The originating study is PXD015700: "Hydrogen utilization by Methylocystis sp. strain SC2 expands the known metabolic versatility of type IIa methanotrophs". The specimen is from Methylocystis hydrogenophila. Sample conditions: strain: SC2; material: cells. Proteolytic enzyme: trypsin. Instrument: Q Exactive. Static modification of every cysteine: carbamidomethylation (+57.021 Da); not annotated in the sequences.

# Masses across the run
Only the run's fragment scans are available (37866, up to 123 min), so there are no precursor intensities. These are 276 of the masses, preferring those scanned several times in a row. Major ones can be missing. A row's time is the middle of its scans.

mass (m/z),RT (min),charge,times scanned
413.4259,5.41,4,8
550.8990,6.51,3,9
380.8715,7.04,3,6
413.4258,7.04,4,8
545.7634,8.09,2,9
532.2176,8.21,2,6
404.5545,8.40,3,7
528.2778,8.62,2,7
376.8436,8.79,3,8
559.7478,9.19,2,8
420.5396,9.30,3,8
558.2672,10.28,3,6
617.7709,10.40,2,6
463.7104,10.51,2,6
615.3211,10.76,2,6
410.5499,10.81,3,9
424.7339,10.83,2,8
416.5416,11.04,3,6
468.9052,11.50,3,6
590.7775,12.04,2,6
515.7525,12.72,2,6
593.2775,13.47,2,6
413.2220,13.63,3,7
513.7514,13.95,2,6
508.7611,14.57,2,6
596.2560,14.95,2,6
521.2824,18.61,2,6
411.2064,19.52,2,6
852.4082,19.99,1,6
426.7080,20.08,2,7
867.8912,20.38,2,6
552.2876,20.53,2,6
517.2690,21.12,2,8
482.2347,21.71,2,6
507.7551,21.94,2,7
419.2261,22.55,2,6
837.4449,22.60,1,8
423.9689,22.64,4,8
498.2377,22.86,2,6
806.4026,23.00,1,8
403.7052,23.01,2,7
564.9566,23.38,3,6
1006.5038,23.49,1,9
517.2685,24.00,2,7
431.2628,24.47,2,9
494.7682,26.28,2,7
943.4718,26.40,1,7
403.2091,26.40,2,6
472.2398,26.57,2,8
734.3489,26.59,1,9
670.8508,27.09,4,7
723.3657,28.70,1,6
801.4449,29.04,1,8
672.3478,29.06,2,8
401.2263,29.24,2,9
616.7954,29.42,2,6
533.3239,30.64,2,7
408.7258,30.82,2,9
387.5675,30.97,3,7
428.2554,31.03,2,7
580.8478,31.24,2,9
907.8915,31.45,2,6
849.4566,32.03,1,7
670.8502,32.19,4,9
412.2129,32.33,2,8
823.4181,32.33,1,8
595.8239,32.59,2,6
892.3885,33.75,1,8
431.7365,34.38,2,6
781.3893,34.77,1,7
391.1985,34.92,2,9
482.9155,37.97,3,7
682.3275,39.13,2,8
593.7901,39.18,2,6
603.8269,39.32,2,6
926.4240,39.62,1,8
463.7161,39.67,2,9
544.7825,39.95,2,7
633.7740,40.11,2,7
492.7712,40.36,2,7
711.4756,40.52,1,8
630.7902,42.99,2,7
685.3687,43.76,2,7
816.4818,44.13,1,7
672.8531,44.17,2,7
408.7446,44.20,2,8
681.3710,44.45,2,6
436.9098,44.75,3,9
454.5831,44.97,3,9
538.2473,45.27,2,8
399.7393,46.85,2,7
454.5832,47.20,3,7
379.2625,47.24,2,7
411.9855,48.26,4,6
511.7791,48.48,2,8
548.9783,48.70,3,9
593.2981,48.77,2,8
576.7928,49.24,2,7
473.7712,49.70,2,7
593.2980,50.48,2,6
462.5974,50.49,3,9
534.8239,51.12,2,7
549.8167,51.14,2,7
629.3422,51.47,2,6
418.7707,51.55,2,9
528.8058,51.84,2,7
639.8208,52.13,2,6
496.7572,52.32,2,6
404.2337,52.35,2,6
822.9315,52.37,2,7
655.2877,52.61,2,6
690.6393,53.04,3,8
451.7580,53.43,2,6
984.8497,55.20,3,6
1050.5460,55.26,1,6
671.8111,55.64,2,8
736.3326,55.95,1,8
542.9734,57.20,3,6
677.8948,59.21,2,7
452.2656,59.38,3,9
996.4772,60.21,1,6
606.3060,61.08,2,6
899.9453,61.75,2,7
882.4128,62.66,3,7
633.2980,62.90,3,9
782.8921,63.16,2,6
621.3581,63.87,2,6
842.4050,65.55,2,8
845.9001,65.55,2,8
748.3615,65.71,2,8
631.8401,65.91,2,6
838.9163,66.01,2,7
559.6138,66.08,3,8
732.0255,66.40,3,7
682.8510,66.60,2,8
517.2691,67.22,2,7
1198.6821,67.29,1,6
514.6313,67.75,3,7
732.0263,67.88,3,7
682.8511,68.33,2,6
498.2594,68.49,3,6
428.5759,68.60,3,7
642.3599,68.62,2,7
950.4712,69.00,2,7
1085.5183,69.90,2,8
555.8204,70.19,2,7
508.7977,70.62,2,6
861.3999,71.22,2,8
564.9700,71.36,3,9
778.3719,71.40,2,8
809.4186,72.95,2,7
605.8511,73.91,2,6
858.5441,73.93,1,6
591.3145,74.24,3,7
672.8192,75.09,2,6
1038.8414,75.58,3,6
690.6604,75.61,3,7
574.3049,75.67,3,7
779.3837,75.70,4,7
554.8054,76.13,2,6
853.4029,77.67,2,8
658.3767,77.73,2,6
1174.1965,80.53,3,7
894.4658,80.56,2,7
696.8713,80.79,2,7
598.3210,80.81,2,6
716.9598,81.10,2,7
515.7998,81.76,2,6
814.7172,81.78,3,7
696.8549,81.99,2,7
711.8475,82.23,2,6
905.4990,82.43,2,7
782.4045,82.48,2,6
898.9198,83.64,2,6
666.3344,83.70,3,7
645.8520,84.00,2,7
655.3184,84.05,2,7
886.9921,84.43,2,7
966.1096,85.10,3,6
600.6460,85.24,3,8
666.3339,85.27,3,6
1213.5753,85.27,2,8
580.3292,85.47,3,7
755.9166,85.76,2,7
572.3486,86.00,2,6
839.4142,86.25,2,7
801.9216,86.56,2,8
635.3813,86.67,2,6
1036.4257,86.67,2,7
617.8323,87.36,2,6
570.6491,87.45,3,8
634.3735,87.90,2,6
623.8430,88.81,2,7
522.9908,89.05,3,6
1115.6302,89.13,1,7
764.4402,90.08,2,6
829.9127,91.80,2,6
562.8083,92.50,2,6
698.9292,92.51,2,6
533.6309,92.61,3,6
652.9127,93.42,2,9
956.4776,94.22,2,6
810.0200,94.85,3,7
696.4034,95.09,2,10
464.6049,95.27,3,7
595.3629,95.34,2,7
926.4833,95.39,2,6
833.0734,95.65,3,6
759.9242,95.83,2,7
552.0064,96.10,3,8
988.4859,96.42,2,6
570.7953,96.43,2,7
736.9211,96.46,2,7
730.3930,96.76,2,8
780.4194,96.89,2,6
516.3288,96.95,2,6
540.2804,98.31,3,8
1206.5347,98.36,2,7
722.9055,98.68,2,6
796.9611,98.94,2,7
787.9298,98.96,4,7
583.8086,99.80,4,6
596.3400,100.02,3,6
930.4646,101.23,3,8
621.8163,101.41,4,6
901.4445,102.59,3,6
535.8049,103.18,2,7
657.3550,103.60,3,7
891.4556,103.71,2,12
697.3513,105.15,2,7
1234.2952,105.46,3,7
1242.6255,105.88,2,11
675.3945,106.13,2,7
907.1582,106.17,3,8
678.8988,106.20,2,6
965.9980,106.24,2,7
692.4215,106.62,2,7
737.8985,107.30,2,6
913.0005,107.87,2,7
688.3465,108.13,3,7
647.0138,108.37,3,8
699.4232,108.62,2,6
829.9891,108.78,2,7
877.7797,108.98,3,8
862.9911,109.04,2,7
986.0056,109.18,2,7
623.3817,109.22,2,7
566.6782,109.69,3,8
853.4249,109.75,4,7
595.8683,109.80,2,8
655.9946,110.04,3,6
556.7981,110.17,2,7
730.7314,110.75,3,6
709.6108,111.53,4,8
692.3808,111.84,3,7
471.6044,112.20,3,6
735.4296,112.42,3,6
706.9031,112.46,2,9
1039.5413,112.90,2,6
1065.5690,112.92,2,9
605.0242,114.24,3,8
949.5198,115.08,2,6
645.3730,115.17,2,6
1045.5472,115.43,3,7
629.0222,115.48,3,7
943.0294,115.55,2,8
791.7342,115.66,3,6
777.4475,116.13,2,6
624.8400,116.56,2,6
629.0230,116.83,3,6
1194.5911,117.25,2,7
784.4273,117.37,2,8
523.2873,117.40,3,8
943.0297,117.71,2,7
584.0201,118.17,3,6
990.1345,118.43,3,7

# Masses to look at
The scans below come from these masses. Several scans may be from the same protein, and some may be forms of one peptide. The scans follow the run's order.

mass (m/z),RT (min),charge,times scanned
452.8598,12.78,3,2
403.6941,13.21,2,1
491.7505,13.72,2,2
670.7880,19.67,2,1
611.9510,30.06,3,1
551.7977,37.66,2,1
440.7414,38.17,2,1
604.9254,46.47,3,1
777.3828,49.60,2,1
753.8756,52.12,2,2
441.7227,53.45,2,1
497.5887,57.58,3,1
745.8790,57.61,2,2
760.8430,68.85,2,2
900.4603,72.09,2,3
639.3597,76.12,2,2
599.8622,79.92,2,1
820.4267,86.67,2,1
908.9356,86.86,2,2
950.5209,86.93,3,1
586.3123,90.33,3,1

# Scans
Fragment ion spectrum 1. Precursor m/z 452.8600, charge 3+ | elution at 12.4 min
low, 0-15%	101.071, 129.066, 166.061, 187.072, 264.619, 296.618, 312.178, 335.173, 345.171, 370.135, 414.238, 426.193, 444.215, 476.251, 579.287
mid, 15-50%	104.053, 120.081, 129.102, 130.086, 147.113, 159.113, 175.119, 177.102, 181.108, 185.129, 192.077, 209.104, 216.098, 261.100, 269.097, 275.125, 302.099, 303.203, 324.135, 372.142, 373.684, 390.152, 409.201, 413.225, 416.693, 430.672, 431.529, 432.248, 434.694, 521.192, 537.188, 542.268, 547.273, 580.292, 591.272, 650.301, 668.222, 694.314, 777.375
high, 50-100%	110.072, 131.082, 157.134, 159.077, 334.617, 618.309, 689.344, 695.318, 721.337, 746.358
ID: HHDMM[Oxidation]AADEGVK
ID confidence: 60%
Alternative assignments: HHDM[Oxidation]MAADEGVK, 40%
The peaks do not settle the modification site.
Protein: Glutathione S-transferase (F7D13_08440, A0ABX6EH23, Methylocystis rosea)
Explained peaks for the leading candidate:
imm M 104.053
imm H 110.072
y1-18 129.102
y1-17 130.086
y1 147.113
b4^2 261.100
b2 275.125
internal-DEG 302.099
y3 303.203
b5^2 334.617
b6^2 370.135
b3-18 372.142
b3 390.152
y4-18 414.238
p-64^3 431.529
y4 432.248
b4 521.192
y5 547.273
y6 618.309
b5 668.222
y7 689.344

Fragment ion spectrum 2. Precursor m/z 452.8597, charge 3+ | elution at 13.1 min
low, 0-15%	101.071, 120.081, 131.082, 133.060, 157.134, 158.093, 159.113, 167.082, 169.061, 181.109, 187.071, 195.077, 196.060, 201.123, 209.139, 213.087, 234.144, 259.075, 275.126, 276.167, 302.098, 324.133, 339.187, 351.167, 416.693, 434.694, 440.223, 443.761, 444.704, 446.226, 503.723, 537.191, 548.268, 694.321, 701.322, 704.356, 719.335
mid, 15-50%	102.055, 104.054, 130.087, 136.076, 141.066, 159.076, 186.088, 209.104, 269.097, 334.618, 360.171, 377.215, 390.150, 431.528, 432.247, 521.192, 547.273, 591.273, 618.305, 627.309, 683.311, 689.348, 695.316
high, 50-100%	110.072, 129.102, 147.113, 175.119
ID: HHDM[Oxidation]MAADEGVK
ID confidence: 80%
Alternative assignments: HHDMM[Oxidation]AADEGVK, 20%
The peaks do not settle the modification site.
Protein: Glutathione S-transferase (F7D13_08440, A0ABX6EH23, Methylocystis rosea)
Explained peaks for the leading candidate:
imm E 102.055
imm M 104.054
imm H 110.072
y1-18 129.102
y1-17 130.087
y1 147.113
b4^2 269.097
b2 275.126
internal-DEG 302.098
b5^2 334.618
b3 390.150
p-64^3 431.528
y4 432.247
b4 537.191
y5 547.273
y6 618.305
y7 689.348

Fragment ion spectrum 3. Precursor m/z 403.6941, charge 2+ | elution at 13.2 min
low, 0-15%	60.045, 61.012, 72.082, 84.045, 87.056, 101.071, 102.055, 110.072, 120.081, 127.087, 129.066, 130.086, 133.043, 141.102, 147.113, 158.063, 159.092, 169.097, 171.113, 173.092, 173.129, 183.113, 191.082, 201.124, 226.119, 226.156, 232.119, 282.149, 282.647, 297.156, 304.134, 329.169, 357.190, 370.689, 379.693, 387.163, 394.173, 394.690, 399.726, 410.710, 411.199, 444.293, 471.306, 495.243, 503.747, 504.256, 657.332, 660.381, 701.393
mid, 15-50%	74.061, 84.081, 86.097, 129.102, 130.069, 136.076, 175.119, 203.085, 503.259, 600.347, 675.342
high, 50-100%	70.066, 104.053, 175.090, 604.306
ID: MATEAQR
ID confidence: 60%
Protein: Helix-hairpin-helix domain-containing protein (LMG27198_07970, A0A9W6LQQ1, Methylocystis echinoides), if the peptide is right
Explained peaks:
imm T 74.061
imm E-18 84.045
imm Q 101.071
imm E 102.055
imm M 104.053
a2 175.090
y1 175.119
b2 203.085
b3 304.134
y6-18^2 329.169
y3-17 357.190
p-18^2 394.690
y4 503.259
y5 604.306
y6-18 657.332
y6 675.342

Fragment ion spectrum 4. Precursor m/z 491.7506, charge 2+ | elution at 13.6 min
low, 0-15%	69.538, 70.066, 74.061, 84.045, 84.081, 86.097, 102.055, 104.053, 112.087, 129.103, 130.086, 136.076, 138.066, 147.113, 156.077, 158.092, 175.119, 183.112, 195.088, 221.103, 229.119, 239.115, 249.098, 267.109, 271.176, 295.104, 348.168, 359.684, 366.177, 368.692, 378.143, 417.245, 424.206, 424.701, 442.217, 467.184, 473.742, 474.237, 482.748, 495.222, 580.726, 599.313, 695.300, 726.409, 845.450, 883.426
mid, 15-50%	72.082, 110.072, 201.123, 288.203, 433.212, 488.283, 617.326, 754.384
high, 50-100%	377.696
ID: VEHEAELR
ID confidence: 99%
Protein: Universal stress protein (F7D13_13200, A0ABX6EJI3, Methylocystis rosea)
Explained peaks:
imm V 72.082
imm E-18 84.045
imm L/I 86.097
imm E 102.055
imm H 110.072
imm R-17 112.087
y1-17 158.092
y1 175.119
a2 201.123
b2 229.119
internal-EH-28 239.115
internal-EH-18 249.098
internal-EH 267.109
y2-17 271.176
y2 288.203
b3-18 348.168
b3 366.177
y6-18^2 368.692
y6^2 377.696
y3 417.245
y7-18^2 433.212
y7^2 442.217
p-18^2 482.748
y4 488.283
b4 495.222
y5-18 599.313
y5 617.326
b6 695.300
y6 754.384
y7 883.426

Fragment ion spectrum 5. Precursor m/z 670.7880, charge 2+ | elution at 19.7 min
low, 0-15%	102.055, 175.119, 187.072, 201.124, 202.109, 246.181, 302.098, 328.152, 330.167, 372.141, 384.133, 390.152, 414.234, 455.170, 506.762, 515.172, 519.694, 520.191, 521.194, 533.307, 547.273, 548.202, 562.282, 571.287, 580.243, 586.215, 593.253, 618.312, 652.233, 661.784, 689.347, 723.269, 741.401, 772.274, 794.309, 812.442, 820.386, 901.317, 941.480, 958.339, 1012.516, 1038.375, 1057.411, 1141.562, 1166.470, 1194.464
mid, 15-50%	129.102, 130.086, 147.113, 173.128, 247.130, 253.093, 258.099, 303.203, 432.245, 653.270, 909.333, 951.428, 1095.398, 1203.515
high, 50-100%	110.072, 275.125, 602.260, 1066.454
ID: HHDMMAADEGVK
ID confidence: 99%
Protein: Glutathione S-transferase (F7D13_08440, A0ABX6EH23, Methylocystis rosea)
Explained peaks:
imm E 102.055
imm H 110.072
y1-18 129.102
y1-17 130.086
y1 147.113
internal-AD 187.072
y2 246.181
a2 247.130
internal-HD 253.093
b2 275.125
internal-DEG 302.098
y3 303.203
b3-18 372.141
internal-HDM 384.133
b3 390.152
y4-18 414.234
y4 432.245
b8^2 455.170
internal-HDMM 515.172
b9^2 519.694
b4 521.194
y5 547.273
b10^2 548.202
y11-18^2 593.253
y11^2 602.260
y6 618.312
b5 652.233
p-18^2 661.784
y7 689.347
b6 723.269
b7 794.309
y8 820.386
b8 909.333
y9 951.428
b9 1038.375
y10 1066.454
b10 1095.398
a11 1166.470
b11 1194.464
y11 1203.515

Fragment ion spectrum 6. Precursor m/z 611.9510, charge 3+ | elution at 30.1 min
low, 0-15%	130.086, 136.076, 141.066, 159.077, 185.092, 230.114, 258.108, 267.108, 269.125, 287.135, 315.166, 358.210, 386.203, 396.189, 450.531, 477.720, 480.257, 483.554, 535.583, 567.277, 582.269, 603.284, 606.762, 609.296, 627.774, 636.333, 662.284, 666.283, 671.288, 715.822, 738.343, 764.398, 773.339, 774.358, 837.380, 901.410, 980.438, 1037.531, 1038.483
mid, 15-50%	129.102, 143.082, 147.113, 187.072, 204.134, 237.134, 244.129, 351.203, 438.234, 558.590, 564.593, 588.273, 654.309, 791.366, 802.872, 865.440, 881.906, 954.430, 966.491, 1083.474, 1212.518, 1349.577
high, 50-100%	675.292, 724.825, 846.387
ID: AASGVVHEEYHSESFGK
ID confidence: 99%
Protein: a variant or close relative of Pirin family protein (F7D13_12970, A0ABX6EJE0, Methylocystis rosea)
Explained peaks:
y1-18 129.102
y1-17 130.086
imm Y 136.076
internal-AS-18 141.066
b2 143.082
y1 147.113
internal-AS 159.077
y2 204.134
b3 230.114
internal-VH 237.134
internal-SGV 244.129
internal-HE 267.108
b4-18 269.125
b4 287.135
internal-ASGV 315.166
y3 351.203
a5 358.210
b5 386.203
y7^2 396.189
y4 438.234
y8^2 477.720
y14^3 535.583
y15^3 564.593
y5 567.277
y16^3 588.273
y10^2 606.762
y6 654.309
y11-18^2 666.283
y11^2 675.292
y12-18^2 715.822
y12^2 724.825
y13^2 774.358
y7 791.366
y14^2 802.872
y15-18^2 837.380
y15^2 846.387
y16^2 881.906
y8 954.430
y9 1083.474
y10 1212.518
y11 1349.577

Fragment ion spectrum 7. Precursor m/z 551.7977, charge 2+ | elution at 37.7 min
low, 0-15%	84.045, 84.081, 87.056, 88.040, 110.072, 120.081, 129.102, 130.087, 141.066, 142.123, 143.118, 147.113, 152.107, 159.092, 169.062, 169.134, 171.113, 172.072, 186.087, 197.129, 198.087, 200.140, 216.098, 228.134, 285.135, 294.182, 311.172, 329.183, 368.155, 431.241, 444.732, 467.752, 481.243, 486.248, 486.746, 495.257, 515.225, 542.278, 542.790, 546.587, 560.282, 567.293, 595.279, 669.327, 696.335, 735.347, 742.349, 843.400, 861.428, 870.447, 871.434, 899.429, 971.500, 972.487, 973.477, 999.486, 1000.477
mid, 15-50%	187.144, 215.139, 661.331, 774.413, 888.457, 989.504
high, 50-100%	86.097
ID: ITNLTEHFK
ID confidence: 99%
Protein: Small ribosomal subunit protein uS15 (rpsO, A0A3G8M2U6, Methylocystis rosea)
Explained peaks:
imm E-18 84.045
imm K-17 84.081
imm L/I 86.097
imm N 87.056
imm H 110.072
imm F 120.081
y1-18 129.102
y1-17 130.087
y1 147.113
a2 187.144
b2-18 197.129
internal-TN-18 198.087
internal-NL-28 200.140
b2 215.139
internal-TN 216.098
internal-NL 228.134
internal-HF 285.135
y2 294.182
b3-18 311.172
b3 329.183
internal-TEH 368.155
y3 431.241
y7^2 444.732
internal-LTEH 481.243
y8-18^2 486.248
y8-17^2 486.746
y8^2 495.257
internal-TEHF 515.225
y4-18 542.278
p-18^2 542.790
y4 560.282
y5 661.331
y6 774.413
y7-18 870.447
y7-17 871.434
y7 888.457
y8-18 971.500
y8-17 972.487
y8 989.504

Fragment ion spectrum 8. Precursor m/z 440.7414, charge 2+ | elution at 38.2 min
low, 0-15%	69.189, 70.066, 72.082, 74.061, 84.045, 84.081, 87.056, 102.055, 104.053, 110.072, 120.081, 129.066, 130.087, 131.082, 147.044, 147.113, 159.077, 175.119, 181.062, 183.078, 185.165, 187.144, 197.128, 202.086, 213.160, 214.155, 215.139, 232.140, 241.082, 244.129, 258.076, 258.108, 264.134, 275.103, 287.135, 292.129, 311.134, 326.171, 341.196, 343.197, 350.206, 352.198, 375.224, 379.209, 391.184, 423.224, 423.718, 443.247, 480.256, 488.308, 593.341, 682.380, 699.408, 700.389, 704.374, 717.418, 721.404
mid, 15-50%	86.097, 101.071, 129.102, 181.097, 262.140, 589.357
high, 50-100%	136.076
ID: YQTLLDK
ID confidence: 99%
Protein: Pirin family protein (F7D13_12970, A0ABX6EJE0, Methylocystis rosea)
Explained peaks:
imm T 74.061
imm Q-17 84.045
imm K-17 84.081
imm L/I 86.097
imm Q 101.071
y1-18 129.102
y1-17 130.087
imm Y 136.076
y1 147.113
internal-TL-28 187.144
internal-TL-18 197.128
internal-TL 215.139
y2-18 244.129
y2 262.140
a2 264.134
b2-17 275.103
b2 292.129
internal-QTL 343.197
y6-18^2 350.206
y3 375.224
internal-TLLD 443.247
y4 488.308
y5 589.357
y6-18 699.408
y6-17 700.389
y6 717.418

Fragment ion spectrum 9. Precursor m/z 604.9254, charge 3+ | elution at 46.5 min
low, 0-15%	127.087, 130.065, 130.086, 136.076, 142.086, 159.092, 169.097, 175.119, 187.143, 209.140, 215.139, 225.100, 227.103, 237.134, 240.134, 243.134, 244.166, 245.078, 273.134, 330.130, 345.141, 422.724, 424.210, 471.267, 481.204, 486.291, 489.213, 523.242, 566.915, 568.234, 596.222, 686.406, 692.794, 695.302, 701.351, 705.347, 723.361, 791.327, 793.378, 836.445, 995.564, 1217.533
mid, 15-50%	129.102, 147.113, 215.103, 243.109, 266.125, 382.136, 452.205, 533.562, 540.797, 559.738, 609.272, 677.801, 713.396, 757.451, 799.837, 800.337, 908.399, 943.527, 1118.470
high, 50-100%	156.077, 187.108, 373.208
ID: not identified

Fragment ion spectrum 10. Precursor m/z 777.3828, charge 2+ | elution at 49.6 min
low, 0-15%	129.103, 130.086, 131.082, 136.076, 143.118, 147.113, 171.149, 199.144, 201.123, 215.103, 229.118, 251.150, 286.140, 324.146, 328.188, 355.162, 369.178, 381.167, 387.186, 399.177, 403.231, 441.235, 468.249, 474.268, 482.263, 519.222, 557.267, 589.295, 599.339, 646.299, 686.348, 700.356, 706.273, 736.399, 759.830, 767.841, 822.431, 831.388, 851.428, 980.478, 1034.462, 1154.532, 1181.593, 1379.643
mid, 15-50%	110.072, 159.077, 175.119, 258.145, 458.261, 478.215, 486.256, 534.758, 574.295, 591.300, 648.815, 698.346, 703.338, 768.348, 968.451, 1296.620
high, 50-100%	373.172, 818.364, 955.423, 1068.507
ID: SAVDILHDEGNVER
ID confidence: 99%
Protein: HlyC/CorC family transporter (F7D13_08400, A0ABX6EHK3, Methylocystis rosea)
Explained peaks:
imm H 110.072
a2 131.082
b2 159.077
y1 175.119
internal-DI-28 201.123
internal-VD 215.103
internal-DI 229.118
internal-LH 251.150
b3 258.145
internal-AVD 286.140
internal-VDI 328.188
b4-18 355.162
b4 373.172
y3 403.231
a5 458.261
b5-18 468.249
y8^2 478.215
b5 486.256
y9^2 534.758
y5-17 557.267
y5 574.295
y10^2 591.300
b6 599.339
y11^2 648.815
y12^2 698.346
y6 703.338
b7 736.399
y7 818.364
b8 851.428
y8 955.423
b9 980.478
y9 1068.507
y10 1181.593
y11 1296.620
b13 1379.643
Probable second peptide in the scan: NFHWHMSGPHFR (2+), giving b3 399.177, y6 700.356, y7 831.388, y8 968.451, y9 1154.532

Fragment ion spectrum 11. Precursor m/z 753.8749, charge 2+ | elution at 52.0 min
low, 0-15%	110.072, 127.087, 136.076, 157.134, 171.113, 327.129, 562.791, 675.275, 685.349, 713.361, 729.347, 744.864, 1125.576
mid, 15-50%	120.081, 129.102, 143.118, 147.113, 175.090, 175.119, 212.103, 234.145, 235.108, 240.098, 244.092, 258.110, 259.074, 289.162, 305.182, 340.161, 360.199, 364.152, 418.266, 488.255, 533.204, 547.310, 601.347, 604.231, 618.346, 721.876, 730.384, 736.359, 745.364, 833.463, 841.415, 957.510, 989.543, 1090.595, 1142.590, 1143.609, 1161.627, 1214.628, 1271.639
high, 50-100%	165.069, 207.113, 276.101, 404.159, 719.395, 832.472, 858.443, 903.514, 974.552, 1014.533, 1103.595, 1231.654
ID: M[Oxidation]QQEAALTAELASK
ID confidence: 99%
Protein: Phasin domain-containing protein (F7D13_01360, A0ABX6EDN2, Methylocystis rosea)
Explained peaks:
y1-18 129.102
y1 147.113
b2-64 212.103
y2 234.145
internal-QE-18 240.098
internal-QE 258.110
b2-17 259.074
b2 276.101
y3 305.182
b3-64 340.161
y7^2 360.199
b3 404.159
y4 418.266
b4 533.204
y5 547.310
y6 618.346
b6 675.275
y7 719.395
p-64^2 721.876
p-17^2 745.364
y8 832.472
y9 903.514
y10 974.552
y11 1103.595
y12-17 1214.628
y12 1231.654

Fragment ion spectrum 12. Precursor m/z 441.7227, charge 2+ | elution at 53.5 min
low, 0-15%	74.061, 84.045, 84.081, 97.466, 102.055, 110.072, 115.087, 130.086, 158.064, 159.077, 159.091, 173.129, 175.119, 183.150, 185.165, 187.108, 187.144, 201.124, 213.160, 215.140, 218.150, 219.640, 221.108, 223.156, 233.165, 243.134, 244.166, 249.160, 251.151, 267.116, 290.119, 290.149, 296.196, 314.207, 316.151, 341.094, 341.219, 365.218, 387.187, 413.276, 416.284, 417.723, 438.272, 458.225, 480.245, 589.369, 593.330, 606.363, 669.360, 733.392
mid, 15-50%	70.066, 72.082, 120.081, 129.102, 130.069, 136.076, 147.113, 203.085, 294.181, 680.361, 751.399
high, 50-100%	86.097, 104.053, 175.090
ID: MASLDAFK
ID confidence: 99%
Protein: DEAD/DEAH box helicase (F7D13_03580, A0ABX6EEV8, Methylocystis rosea)
Explained peaks:
imm K-17 84.081
imm L/I 86.097
imm M 104.053
imm F 120.081
y1-18 129.102
y1-17 130.086
y1 147.113
internal-AS 159.077
internal-SL-28 173.129
a2 175.090
internal-SL 201.124
b2 203.085
b3 290.119
y2 294.181
internal-SLD 316.151
y3 365.218
internal-ASLD 387.187
y4 480.245
y5 593.330
y6 680.361
y7-18 733.392
y7 751.399

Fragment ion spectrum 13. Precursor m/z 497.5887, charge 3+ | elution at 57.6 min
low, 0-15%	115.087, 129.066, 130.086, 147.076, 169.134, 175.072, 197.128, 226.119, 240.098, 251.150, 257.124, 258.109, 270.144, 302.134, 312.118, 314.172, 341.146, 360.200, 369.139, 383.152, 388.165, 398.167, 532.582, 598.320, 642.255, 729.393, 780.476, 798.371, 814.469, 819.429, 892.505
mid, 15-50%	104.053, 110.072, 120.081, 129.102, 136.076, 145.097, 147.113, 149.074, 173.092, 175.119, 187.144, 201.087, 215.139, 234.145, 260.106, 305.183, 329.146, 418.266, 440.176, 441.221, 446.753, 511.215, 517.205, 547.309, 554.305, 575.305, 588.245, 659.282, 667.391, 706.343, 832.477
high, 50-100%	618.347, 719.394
Compared with scan 11, this peptide measures about 15.99 Da lighter. The peaks in common include that scan's y2, y3, y4, y5, y6, y7, y7^2 and y8. Moved by the same mass: that scan's b2 to 260.106, b3 to 388.165, b4 to 517.205, b6 to 659.282.
ID: MQQEAALTAELASK
ID confidence: 99%
Protein: Phasin domain-containing protein (F7D13_01360, A0ABX6EDN2, Methylocystis rosea)
Explained peaks:
imm M 104.053
y1-18 129.102
y1-17 130.086
internal-TA-28 145.097
y1 147.113
internal-TA 173.092
internal-LT-28 187.144
internal-LT-18 197.128
internal-EA 201.087
internal-LT 215.139
y2 234.145
internal-QE-18 240.098
internal-QQ 257.124
internal-QE 258.109
b2 260.106
internal-TAE 302.134
y3 305.183
internal-AEL 314.172
internal-QEA 329.146
y7^2 360.200
b3 388.165
y4 418.266
b4 517.205
y5 547.309
b5 588.245
y6 618.347
b6-17 642.255
b6 659.282
y7 719.394
y8-18 814.469
y8 832.477

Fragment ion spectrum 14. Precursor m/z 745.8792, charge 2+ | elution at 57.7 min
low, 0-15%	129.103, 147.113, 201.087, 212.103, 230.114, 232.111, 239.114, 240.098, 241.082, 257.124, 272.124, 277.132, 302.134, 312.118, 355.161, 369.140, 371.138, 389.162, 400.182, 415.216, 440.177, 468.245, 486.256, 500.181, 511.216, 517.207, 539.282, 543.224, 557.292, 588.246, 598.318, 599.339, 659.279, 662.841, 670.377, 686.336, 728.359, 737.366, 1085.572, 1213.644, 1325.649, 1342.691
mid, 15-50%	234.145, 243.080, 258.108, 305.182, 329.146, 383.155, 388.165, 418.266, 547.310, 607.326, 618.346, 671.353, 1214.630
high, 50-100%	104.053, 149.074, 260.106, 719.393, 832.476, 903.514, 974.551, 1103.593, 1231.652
The same neutral mass as scan 13, at another charge and at about the same time. Recurring here: scan 13's y1, y2, y3, y4, y5, y6, y7 and y8.
ID: MQQEAALTAELASK
ID confidence: 99%
Protein: Phasin domain-containing protein (F7D13_01360, A0ABX6EDN2, Methylocystis rosea)
Explained peaks:
imm M 104.053
y1-18 129.103
y1 147.113
internal-EA 201.087
internal-QE-28 230.114
a2 232.111
y2 234.145
internal-QE-18 240.098
b2-17 243.080
internal-QQ 257.124
internal-QE 258.108
b2 260.106
internal-EAA 272.124
internal-TAE 302.134
y3 305.182
internal-QEA 329.146
b3-17 371.138
b3 388.165
internal-QEAA 400.182
internal-LTAE 415.216
y4 418.266
b4-17 500.181
b4 517.207
y5 547.310
b5 588.246
y12-18^2 607.326
y6 618.346
b6 659.279
y13-18^2 671.353
y7 719.393
p-17^2 737.366
y8 832.476
y9 903.514
y10 974.551
y11 1103.593
y12-18 1213.644
y12-17 1214.630
y12 1231.652
y13-17 1342.691

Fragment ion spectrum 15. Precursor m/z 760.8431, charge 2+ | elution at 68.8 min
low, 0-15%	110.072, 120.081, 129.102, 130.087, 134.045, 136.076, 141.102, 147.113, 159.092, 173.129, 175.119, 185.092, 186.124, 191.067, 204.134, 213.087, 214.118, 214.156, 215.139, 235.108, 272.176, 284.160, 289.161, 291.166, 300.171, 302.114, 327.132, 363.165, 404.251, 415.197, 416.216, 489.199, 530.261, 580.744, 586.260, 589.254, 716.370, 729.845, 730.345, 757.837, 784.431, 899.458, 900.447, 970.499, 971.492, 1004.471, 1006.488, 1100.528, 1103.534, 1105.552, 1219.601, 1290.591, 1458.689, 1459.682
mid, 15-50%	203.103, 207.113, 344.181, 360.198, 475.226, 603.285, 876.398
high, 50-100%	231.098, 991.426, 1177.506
ID: TEIWDCLQDANR
ID confidence: 99%
Protein: Phasin domain-containing protein (F7D13_01360, A0ABX6EDN2, Methylocystis rosea)
Explained peaks:
imm W 159.092
y1 175.119
a2 203.103
b2-18 213.087
b2 231.098
internal-IW-28 272.176
y2 289.161
internal-IW 300.171
internal-WD 302.114
b3 344.181
y3 360.198
internal-IWD 415.197
y4 475.226
b4 530.261
y9-17^2 580.744
y5-17 586.260
y9^2 589.254
y5 603.285
y6 716.370
y7 876.398
y8 991.426
y9 1177.506
y10 1290.591
Probable second peptide in the scan: SFQIGDTAPDFEADTTQGHIK (3+), giving y1 147.113, b2 235.108, b3 363.165, y7 784.431, y8 899.458, y9 970.499, y13 1458.689

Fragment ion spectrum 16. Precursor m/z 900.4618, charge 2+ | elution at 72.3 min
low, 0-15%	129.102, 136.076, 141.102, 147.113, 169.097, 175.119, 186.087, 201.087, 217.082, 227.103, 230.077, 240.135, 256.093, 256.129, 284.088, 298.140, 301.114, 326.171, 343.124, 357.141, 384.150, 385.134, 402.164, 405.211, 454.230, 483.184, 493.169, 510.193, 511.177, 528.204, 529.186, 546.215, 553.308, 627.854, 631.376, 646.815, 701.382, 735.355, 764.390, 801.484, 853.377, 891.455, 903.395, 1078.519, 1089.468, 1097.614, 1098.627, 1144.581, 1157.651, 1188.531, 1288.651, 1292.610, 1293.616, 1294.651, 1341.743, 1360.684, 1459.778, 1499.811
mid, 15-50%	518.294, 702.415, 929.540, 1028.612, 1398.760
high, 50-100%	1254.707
ID: ANDTGSPEVQVAILTER
ID confidence: 99%
Protein: Small ribosomal subunit protein uS15 (rpsO, A0A3G8M2U6, Methylocystis rosea)
Explained peaks:
y1 175.119
b2 186.087
internal-DT 217.082
internal-PE 227.103
internal-ND 230.077
b3-17 284.088
b3 301.114
internal-PEV 326.171
b4-18 384.150
b4-17 385.134
b4 402.164
y3 405.211
internal-PEVQ 454.230
y4 518.294
b6-18 528.204
b6-17 529.186
b6 546.215
y11^2 627.854
y5 631.376
y6 702.415
y7 801.484
b9-18 853.377
p-18^2 891.455
y8 929.540
y9 1028.612
y10 1157.651
y11 1254.707
y12 1341.743
y13 1398.760
y14 1499.811

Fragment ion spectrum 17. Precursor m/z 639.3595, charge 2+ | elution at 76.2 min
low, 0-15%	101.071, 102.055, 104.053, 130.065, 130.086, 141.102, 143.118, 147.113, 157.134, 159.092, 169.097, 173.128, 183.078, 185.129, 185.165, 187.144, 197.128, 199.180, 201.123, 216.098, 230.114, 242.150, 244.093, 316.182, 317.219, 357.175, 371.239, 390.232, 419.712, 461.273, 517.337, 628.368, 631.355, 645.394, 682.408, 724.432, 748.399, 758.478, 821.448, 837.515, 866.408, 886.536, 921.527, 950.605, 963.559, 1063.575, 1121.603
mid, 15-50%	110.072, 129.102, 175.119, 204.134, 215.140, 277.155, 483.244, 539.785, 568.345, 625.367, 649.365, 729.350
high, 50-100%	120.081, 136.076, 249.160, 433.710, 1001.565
ID: YIDQIQSLIGK
ID confidence: 99%
Protein: DEAD/DEAH box helicase (F7D13_03580, A0ABX6EEV8, Methylocystis rosea)
Explained peaks:
imm Q 101.071
y1-18 129.102
y1-17 130.086
imm Y 136.076
y1 147.113
y2 204.134
a2 249.160
b2 277.155
y3 317.219
internal-IDQ 357.175
y5 517.337
y6-17 628.368
y6 645.394
y7 758.478
y8 886.536
y9 1001.565

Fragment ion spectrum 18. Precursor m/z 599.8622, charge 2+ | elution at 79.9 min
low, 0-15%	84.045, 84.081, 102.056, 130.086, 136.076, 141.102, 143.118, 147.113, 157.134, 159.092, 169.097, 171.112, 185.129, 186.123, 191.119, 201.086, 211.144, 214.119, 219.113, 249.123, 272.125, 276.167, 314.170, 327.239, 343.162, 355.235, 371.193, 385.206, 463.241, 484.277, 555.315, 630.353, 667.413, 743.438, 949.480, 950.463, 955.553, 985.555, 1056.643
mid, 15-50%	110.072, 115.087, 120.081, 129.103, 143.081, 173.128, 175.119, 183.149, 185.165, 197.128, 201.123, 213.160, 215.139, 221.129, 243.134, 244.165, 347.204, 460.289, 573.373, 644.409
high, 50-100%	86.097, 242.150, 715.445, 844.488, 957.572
ID: AAVLEAAILATR
ID confidence: 99%
Protein: DUF447 family protein (F7D13_12595, A0ABX6ELB6, Methylocystis rosea)
Explained peaks:
imm E-18 84.045
imm L/I 86.097
imm E 102.056
a2 115.087
b2 143.081
internal-AV-28 143.118
internal-AI-28 157.134
internal-AV 171.112
y1 175.119
internal-AI 185.129
internal-VL-28 185.165
internal-EA 201.086
internal-VL 213.160
internal-LE-28 215.139
b3 242.150
internal-LE 243.134
internal-EAA 272.125
y2 276.167
internal-LEA 314.170
a4 327.239
y3 347.204
b4 355.235
internal-LEAA 385.206
y4 460.289
b5 484.277
b6 555.315
y5 573.373
y6 644.409
y7 715.445
y8 844.488
y9 957.572
y10 1056.643

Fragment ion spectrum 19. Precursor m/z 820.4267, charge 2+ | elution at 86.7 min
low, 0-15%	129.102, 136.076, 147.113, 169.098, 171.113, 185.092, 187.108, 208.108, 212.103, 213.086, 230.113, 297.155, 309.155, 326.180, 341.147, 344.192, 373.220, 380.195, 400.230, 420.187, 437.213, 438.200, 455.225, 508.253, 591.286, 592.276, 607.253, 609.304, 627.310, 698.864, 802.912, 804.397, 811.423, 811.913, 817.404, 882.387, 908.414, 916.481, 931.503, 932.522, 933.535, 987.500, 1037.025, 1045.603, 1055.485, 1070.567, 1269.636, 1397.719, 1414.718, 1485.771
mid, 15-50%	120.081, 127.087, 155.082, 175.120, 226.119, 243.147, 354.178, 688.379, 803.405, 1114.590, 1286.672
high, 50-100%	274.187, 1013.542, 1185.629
ID: GPAQTATPIDLWDVR
ID confidence: 99%
Protein: Pirin family protein (F7D13_12970, A0ABX6EJE0, Methylocystis rosea) (or a close relative)
Explained peaks:
a2 127.087
b2 155.082
internal-PA 169.098
y1 175.120
b3-18 208.108
internal-QT-18 212.103
b3 226.119
internal-QT 230.113
y2 274.187
internal-PAQ 297.155
a4 326.180
b4 354.178
b5-18 437.213
b5-17 438.200
b5 455.225
b6-18 508.253
b7-18 609.304
b7 627.310
y5 688.379
y12-18^2 698.864
y6 803.405
p-18^2 811.423
p-17^2 811.913
y7 916.481
y8 1013.542
y9 1114.590
y10 1185.629
y11 1286.672
y12-17 1397.719
y13 1485.771

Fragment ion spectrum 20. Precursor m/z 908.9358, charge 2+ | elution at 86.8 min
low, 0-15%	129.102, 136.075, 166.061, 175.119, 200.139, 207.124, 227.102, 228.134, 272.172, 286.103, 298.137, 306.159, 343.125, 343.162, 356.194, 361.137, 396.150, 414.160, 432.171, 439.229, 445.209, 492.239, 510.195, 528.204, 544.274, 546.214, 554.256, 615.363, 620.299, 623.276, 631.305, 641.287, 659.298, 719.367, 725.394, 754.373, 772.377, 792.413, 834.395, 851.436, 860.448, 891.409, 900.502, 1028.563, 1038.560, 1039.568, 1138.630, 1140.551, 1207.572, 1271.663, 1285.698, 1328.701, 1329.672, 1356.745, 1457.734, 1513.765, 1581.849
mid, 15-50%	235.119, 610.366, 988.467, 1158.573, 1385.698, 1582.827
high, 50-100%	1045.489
ID: DSTGAGGLIGPGDVQWMR
ID confidence: 99%
Protein: Pirin family protein (F7D13_12970, A0ABX6EJE0, Methylocystis rosea)
Explained peaks:
y1 175.119
internal-VQ-28 200.139
internal-VQ 228.134
b3-18 286.103
y2 306.159
b4-18 343.125
internal-DVQ 343.162
b4 361.137
b5-18 414.160
b5 432.171
y3 492.239
b7-18 528.204
b7 546.214
y4 620.299
a8 631.305
b8-18 641.287
b8 659.298
y5 719.367
b9-18 754.373
b9 772.377
y6 834.395
y17^2 851.436
y7 891.409
y8 988.467
y9 1045.489
y10-18 1140.551
y10 1158.573
y11 1271.663
y13 1385.698
y15 1513.765

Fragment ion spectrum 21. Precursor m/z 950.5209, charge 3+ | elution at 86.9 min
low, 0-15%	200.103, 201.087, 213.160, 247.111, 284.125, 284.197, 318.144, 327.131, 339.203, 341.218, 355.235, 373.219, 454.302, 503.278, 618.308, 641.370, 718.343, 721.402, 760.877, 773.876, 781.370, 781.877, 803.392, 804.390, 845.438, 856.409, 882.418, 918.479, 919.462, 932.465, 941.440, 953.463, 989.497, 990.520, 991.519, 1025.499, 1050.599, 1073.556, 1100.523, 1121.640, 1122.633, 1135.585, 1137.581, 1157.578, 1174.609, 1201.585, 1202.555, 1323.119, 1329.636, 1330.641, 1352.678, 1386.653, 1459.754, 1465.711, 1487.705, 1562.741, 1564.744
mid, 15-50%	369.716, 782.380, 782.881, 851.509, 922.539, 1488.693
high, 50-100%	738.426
ID: VLAAVQTSGYTTPTPIQAQAIPPALQGR
ID confidence: 90%
Protein: DEAD/DEAH box helicase (F7D13_03580, A0ABX6EEV8, Methylocystis rosea)
Explained peaks:
b2 213.160
b3 284.197
internal-PIQ 339.203
b4 355.235
y7^2 369.716
b5 454.302
y6 641.370
y7-17 721.402
y7 738.426
y8 851.509
y9 922.539
b10 990.520
b10 iso1 991.519
y10 1050.599
b11-18 1073.556
y11 1121.640
b12-18 1174.609

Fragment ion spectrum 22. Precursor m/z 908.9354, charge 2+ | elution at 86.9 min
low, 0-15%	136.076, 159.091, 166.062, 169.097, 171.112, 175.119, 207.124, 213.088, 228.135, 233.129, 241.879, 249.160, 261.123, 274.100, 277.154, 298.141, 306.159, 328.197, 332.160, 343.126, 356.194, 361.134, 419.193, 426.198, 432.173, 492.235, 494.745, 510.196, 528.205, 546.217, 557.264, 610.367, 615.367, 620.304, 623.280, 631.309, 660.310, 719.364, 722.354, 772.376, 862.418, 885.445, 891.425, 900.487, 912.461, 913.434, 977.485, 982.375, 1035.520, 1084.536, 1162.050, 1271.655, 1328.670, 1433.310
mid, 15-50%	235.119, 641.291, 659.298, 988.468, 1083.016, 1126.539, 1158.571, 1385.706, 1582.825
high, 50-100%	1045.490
Same precursor as scan 20 and at about the same time. The peaks in common include scan 20's y4, y5, y7, y8, y9, y10, y11 and y13.
ID: DSTGAGGLIGPGDVQWMR
ID confidence: 99%
Protein: Pirin family protein (F7D13_12970, A0ABX6EJE0, Methylocystis rosea)
Explained peaks:
imm W 159.091
internal-GL 171.112
y1 175.119
internal-VQ 228.135
y2 306.159
b4-18 343.126
b4 361.134
b5 432.173
y3 492.235
b7-18 528.205
b7 546.217
y4 620.304
a8 631.309
b8-18 641.291
b8 659.298
y5 719.364
b9 772.376
y7 891.425
y8 988.468
y9 1045.490
y10 1158.571
y11 1271.655
y12 1328.670
y13 1385.706

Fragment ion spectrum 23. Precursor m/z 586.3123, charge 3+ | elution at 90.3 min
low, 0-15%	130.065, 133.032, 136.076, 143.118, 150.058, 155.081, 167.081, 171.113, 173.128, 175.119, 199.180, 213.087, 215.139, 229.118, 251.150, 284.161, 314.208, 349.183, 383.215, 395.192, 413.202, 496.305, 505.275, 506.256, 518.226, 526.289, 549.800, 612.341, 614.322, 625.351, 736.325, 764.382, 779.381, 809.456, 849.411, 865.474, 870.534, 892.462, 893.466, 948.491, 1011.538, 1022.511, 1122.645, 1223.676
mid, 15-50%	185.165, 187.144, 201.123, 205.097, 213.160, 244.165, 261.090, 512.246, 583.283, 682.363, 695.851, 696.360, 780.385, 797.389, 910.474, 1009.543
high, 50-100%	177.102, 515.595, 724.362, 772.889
ID: GFETVTIVLDGELAHR
ID confidence: 99%
Protein: Pirin family protein (F7D13_12970, A0ABX6EJE0, Methylocystis rosea)
Explained peaks:
y1 175.119
a2 177.102
b2 205.097
internal-VTI 314.208
y3 383.215
y4 496.305
y9^2 505.275
y11^2 612.341
y6 682.363
y7-18 779.381
y7 797.389
y8-18 892.462
y8 910.474
y9 1009.543
y11 1223.676

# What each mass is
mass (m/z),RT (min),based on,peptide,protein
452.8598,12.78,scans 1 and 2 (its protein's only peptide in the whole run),HHDM[Oxidation]MAADEGVK (site uncertain),Glutathione S-transferase (A0ABX6EH23) (rests on one peptide)
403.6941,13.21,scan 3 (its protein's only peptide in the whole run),MATEAQR (uncertain),"Helix-hairpin-helix domain-containing protein (A0A9W6LQQ1), if the peptide is right (rests on one peptide)"
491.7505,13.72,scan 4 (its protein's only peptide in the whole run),VEHEAELR,Universal stress protein (A0ABX6EJI3) (rests on one peptide)
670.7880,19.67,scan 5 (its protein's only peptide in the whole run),HHDMMAADEGVK,Glutathione S-transferase (A0ABX6EH23) (rests on one peptide)
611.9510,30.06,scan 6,AASGVVHEEYHSESFGK,a variant or close relative of Pirin family protein (A0ABX6EJE0)
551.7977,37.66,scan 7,ITNLTEHFK,rpsO
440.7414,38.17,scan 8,YQTLLDK,Pirin family protein (A0ABX6EJE0)
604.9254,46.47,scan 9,unassigned,-
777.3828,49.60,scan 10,SAVDILHDEGNVER,HlyC/CorC family transporter (A0ABX6EHK3)
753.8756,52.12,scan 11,M[Oxidation]QQEAALTAELASK,Phasin domain-containing protein (A0ABX6EDN2)
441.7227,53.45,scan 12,MASLDAFK,DEAD/DEAH box helicase (A0ABX6EEV8)
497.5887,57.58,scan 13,MQQEAALTAELASK,Phasin domain-containing protein (A0ABX6EDN2)
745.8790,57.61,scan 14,MQQEAALTAELASK,Phasin domain-containing protein (A0ABX6EDN2)
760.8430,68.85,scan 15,TEIWDCLQDANR,Phasin domain-containing protein (A0ABX6EDN2)
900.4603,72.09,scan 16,ANDTGSPEVQVAILTER,rpsO
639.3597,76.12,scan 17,YIDQIQSLIGK,DEAD/DEAH box helicase (A0ABX6EEV8)
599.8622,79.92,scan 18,AAVLEAAILATR,DUF447 family protein (A0ABX6ELB6)
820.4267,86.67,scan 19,GPAQTATPIDLWDVR,Pirin family protein (A0ABX6EJE0) (or a close relative)
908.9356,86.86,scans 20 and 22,DSTGAGGLIGPGDVQWMR,Pirin family protein (A0ABX6EJE0)
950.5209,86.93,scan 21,VLAAVQTSGYTTPTPIQAQAIPPALQGR,DEAD/DEAH box helicase (A0ABX6EEV8)
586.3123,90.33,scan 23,GFETVTIVLDGELAHR,Pirin family protein (A0ABX6EJE0)

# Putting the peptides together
- Scans 6, 8, 19, 20, 22 and 23: 5 peptides of Pirin family protein (F7D13_12970, A0ABX6EJE0, Methylocystis rosea) or of its close relatives.
- Scans 7 and 16: 2 peptides of Small ribosomal subunit protein uS15 (rpsO, A0A3G8M2U6, Methylocystis rosea). These scans cover residues 19-44 of its 89 residues.
- Scans 11, 13, 14 and 15: 2 peptides of Phasin domain-containing protein (F7D13_01360, A0ABX6EDN2, Methylocystis rosea). These scans cover residues 37-48 and 54-67 of its 131 residues.
- Scans 12, 17 and 21: 3 peptides of DEAD/DEAH box helicase (F7D13_03580, A0ABX6EEV8, Methylocystis rosea). These scans cover residues 12-39, 284-291 and 355-365 of its 528 residues.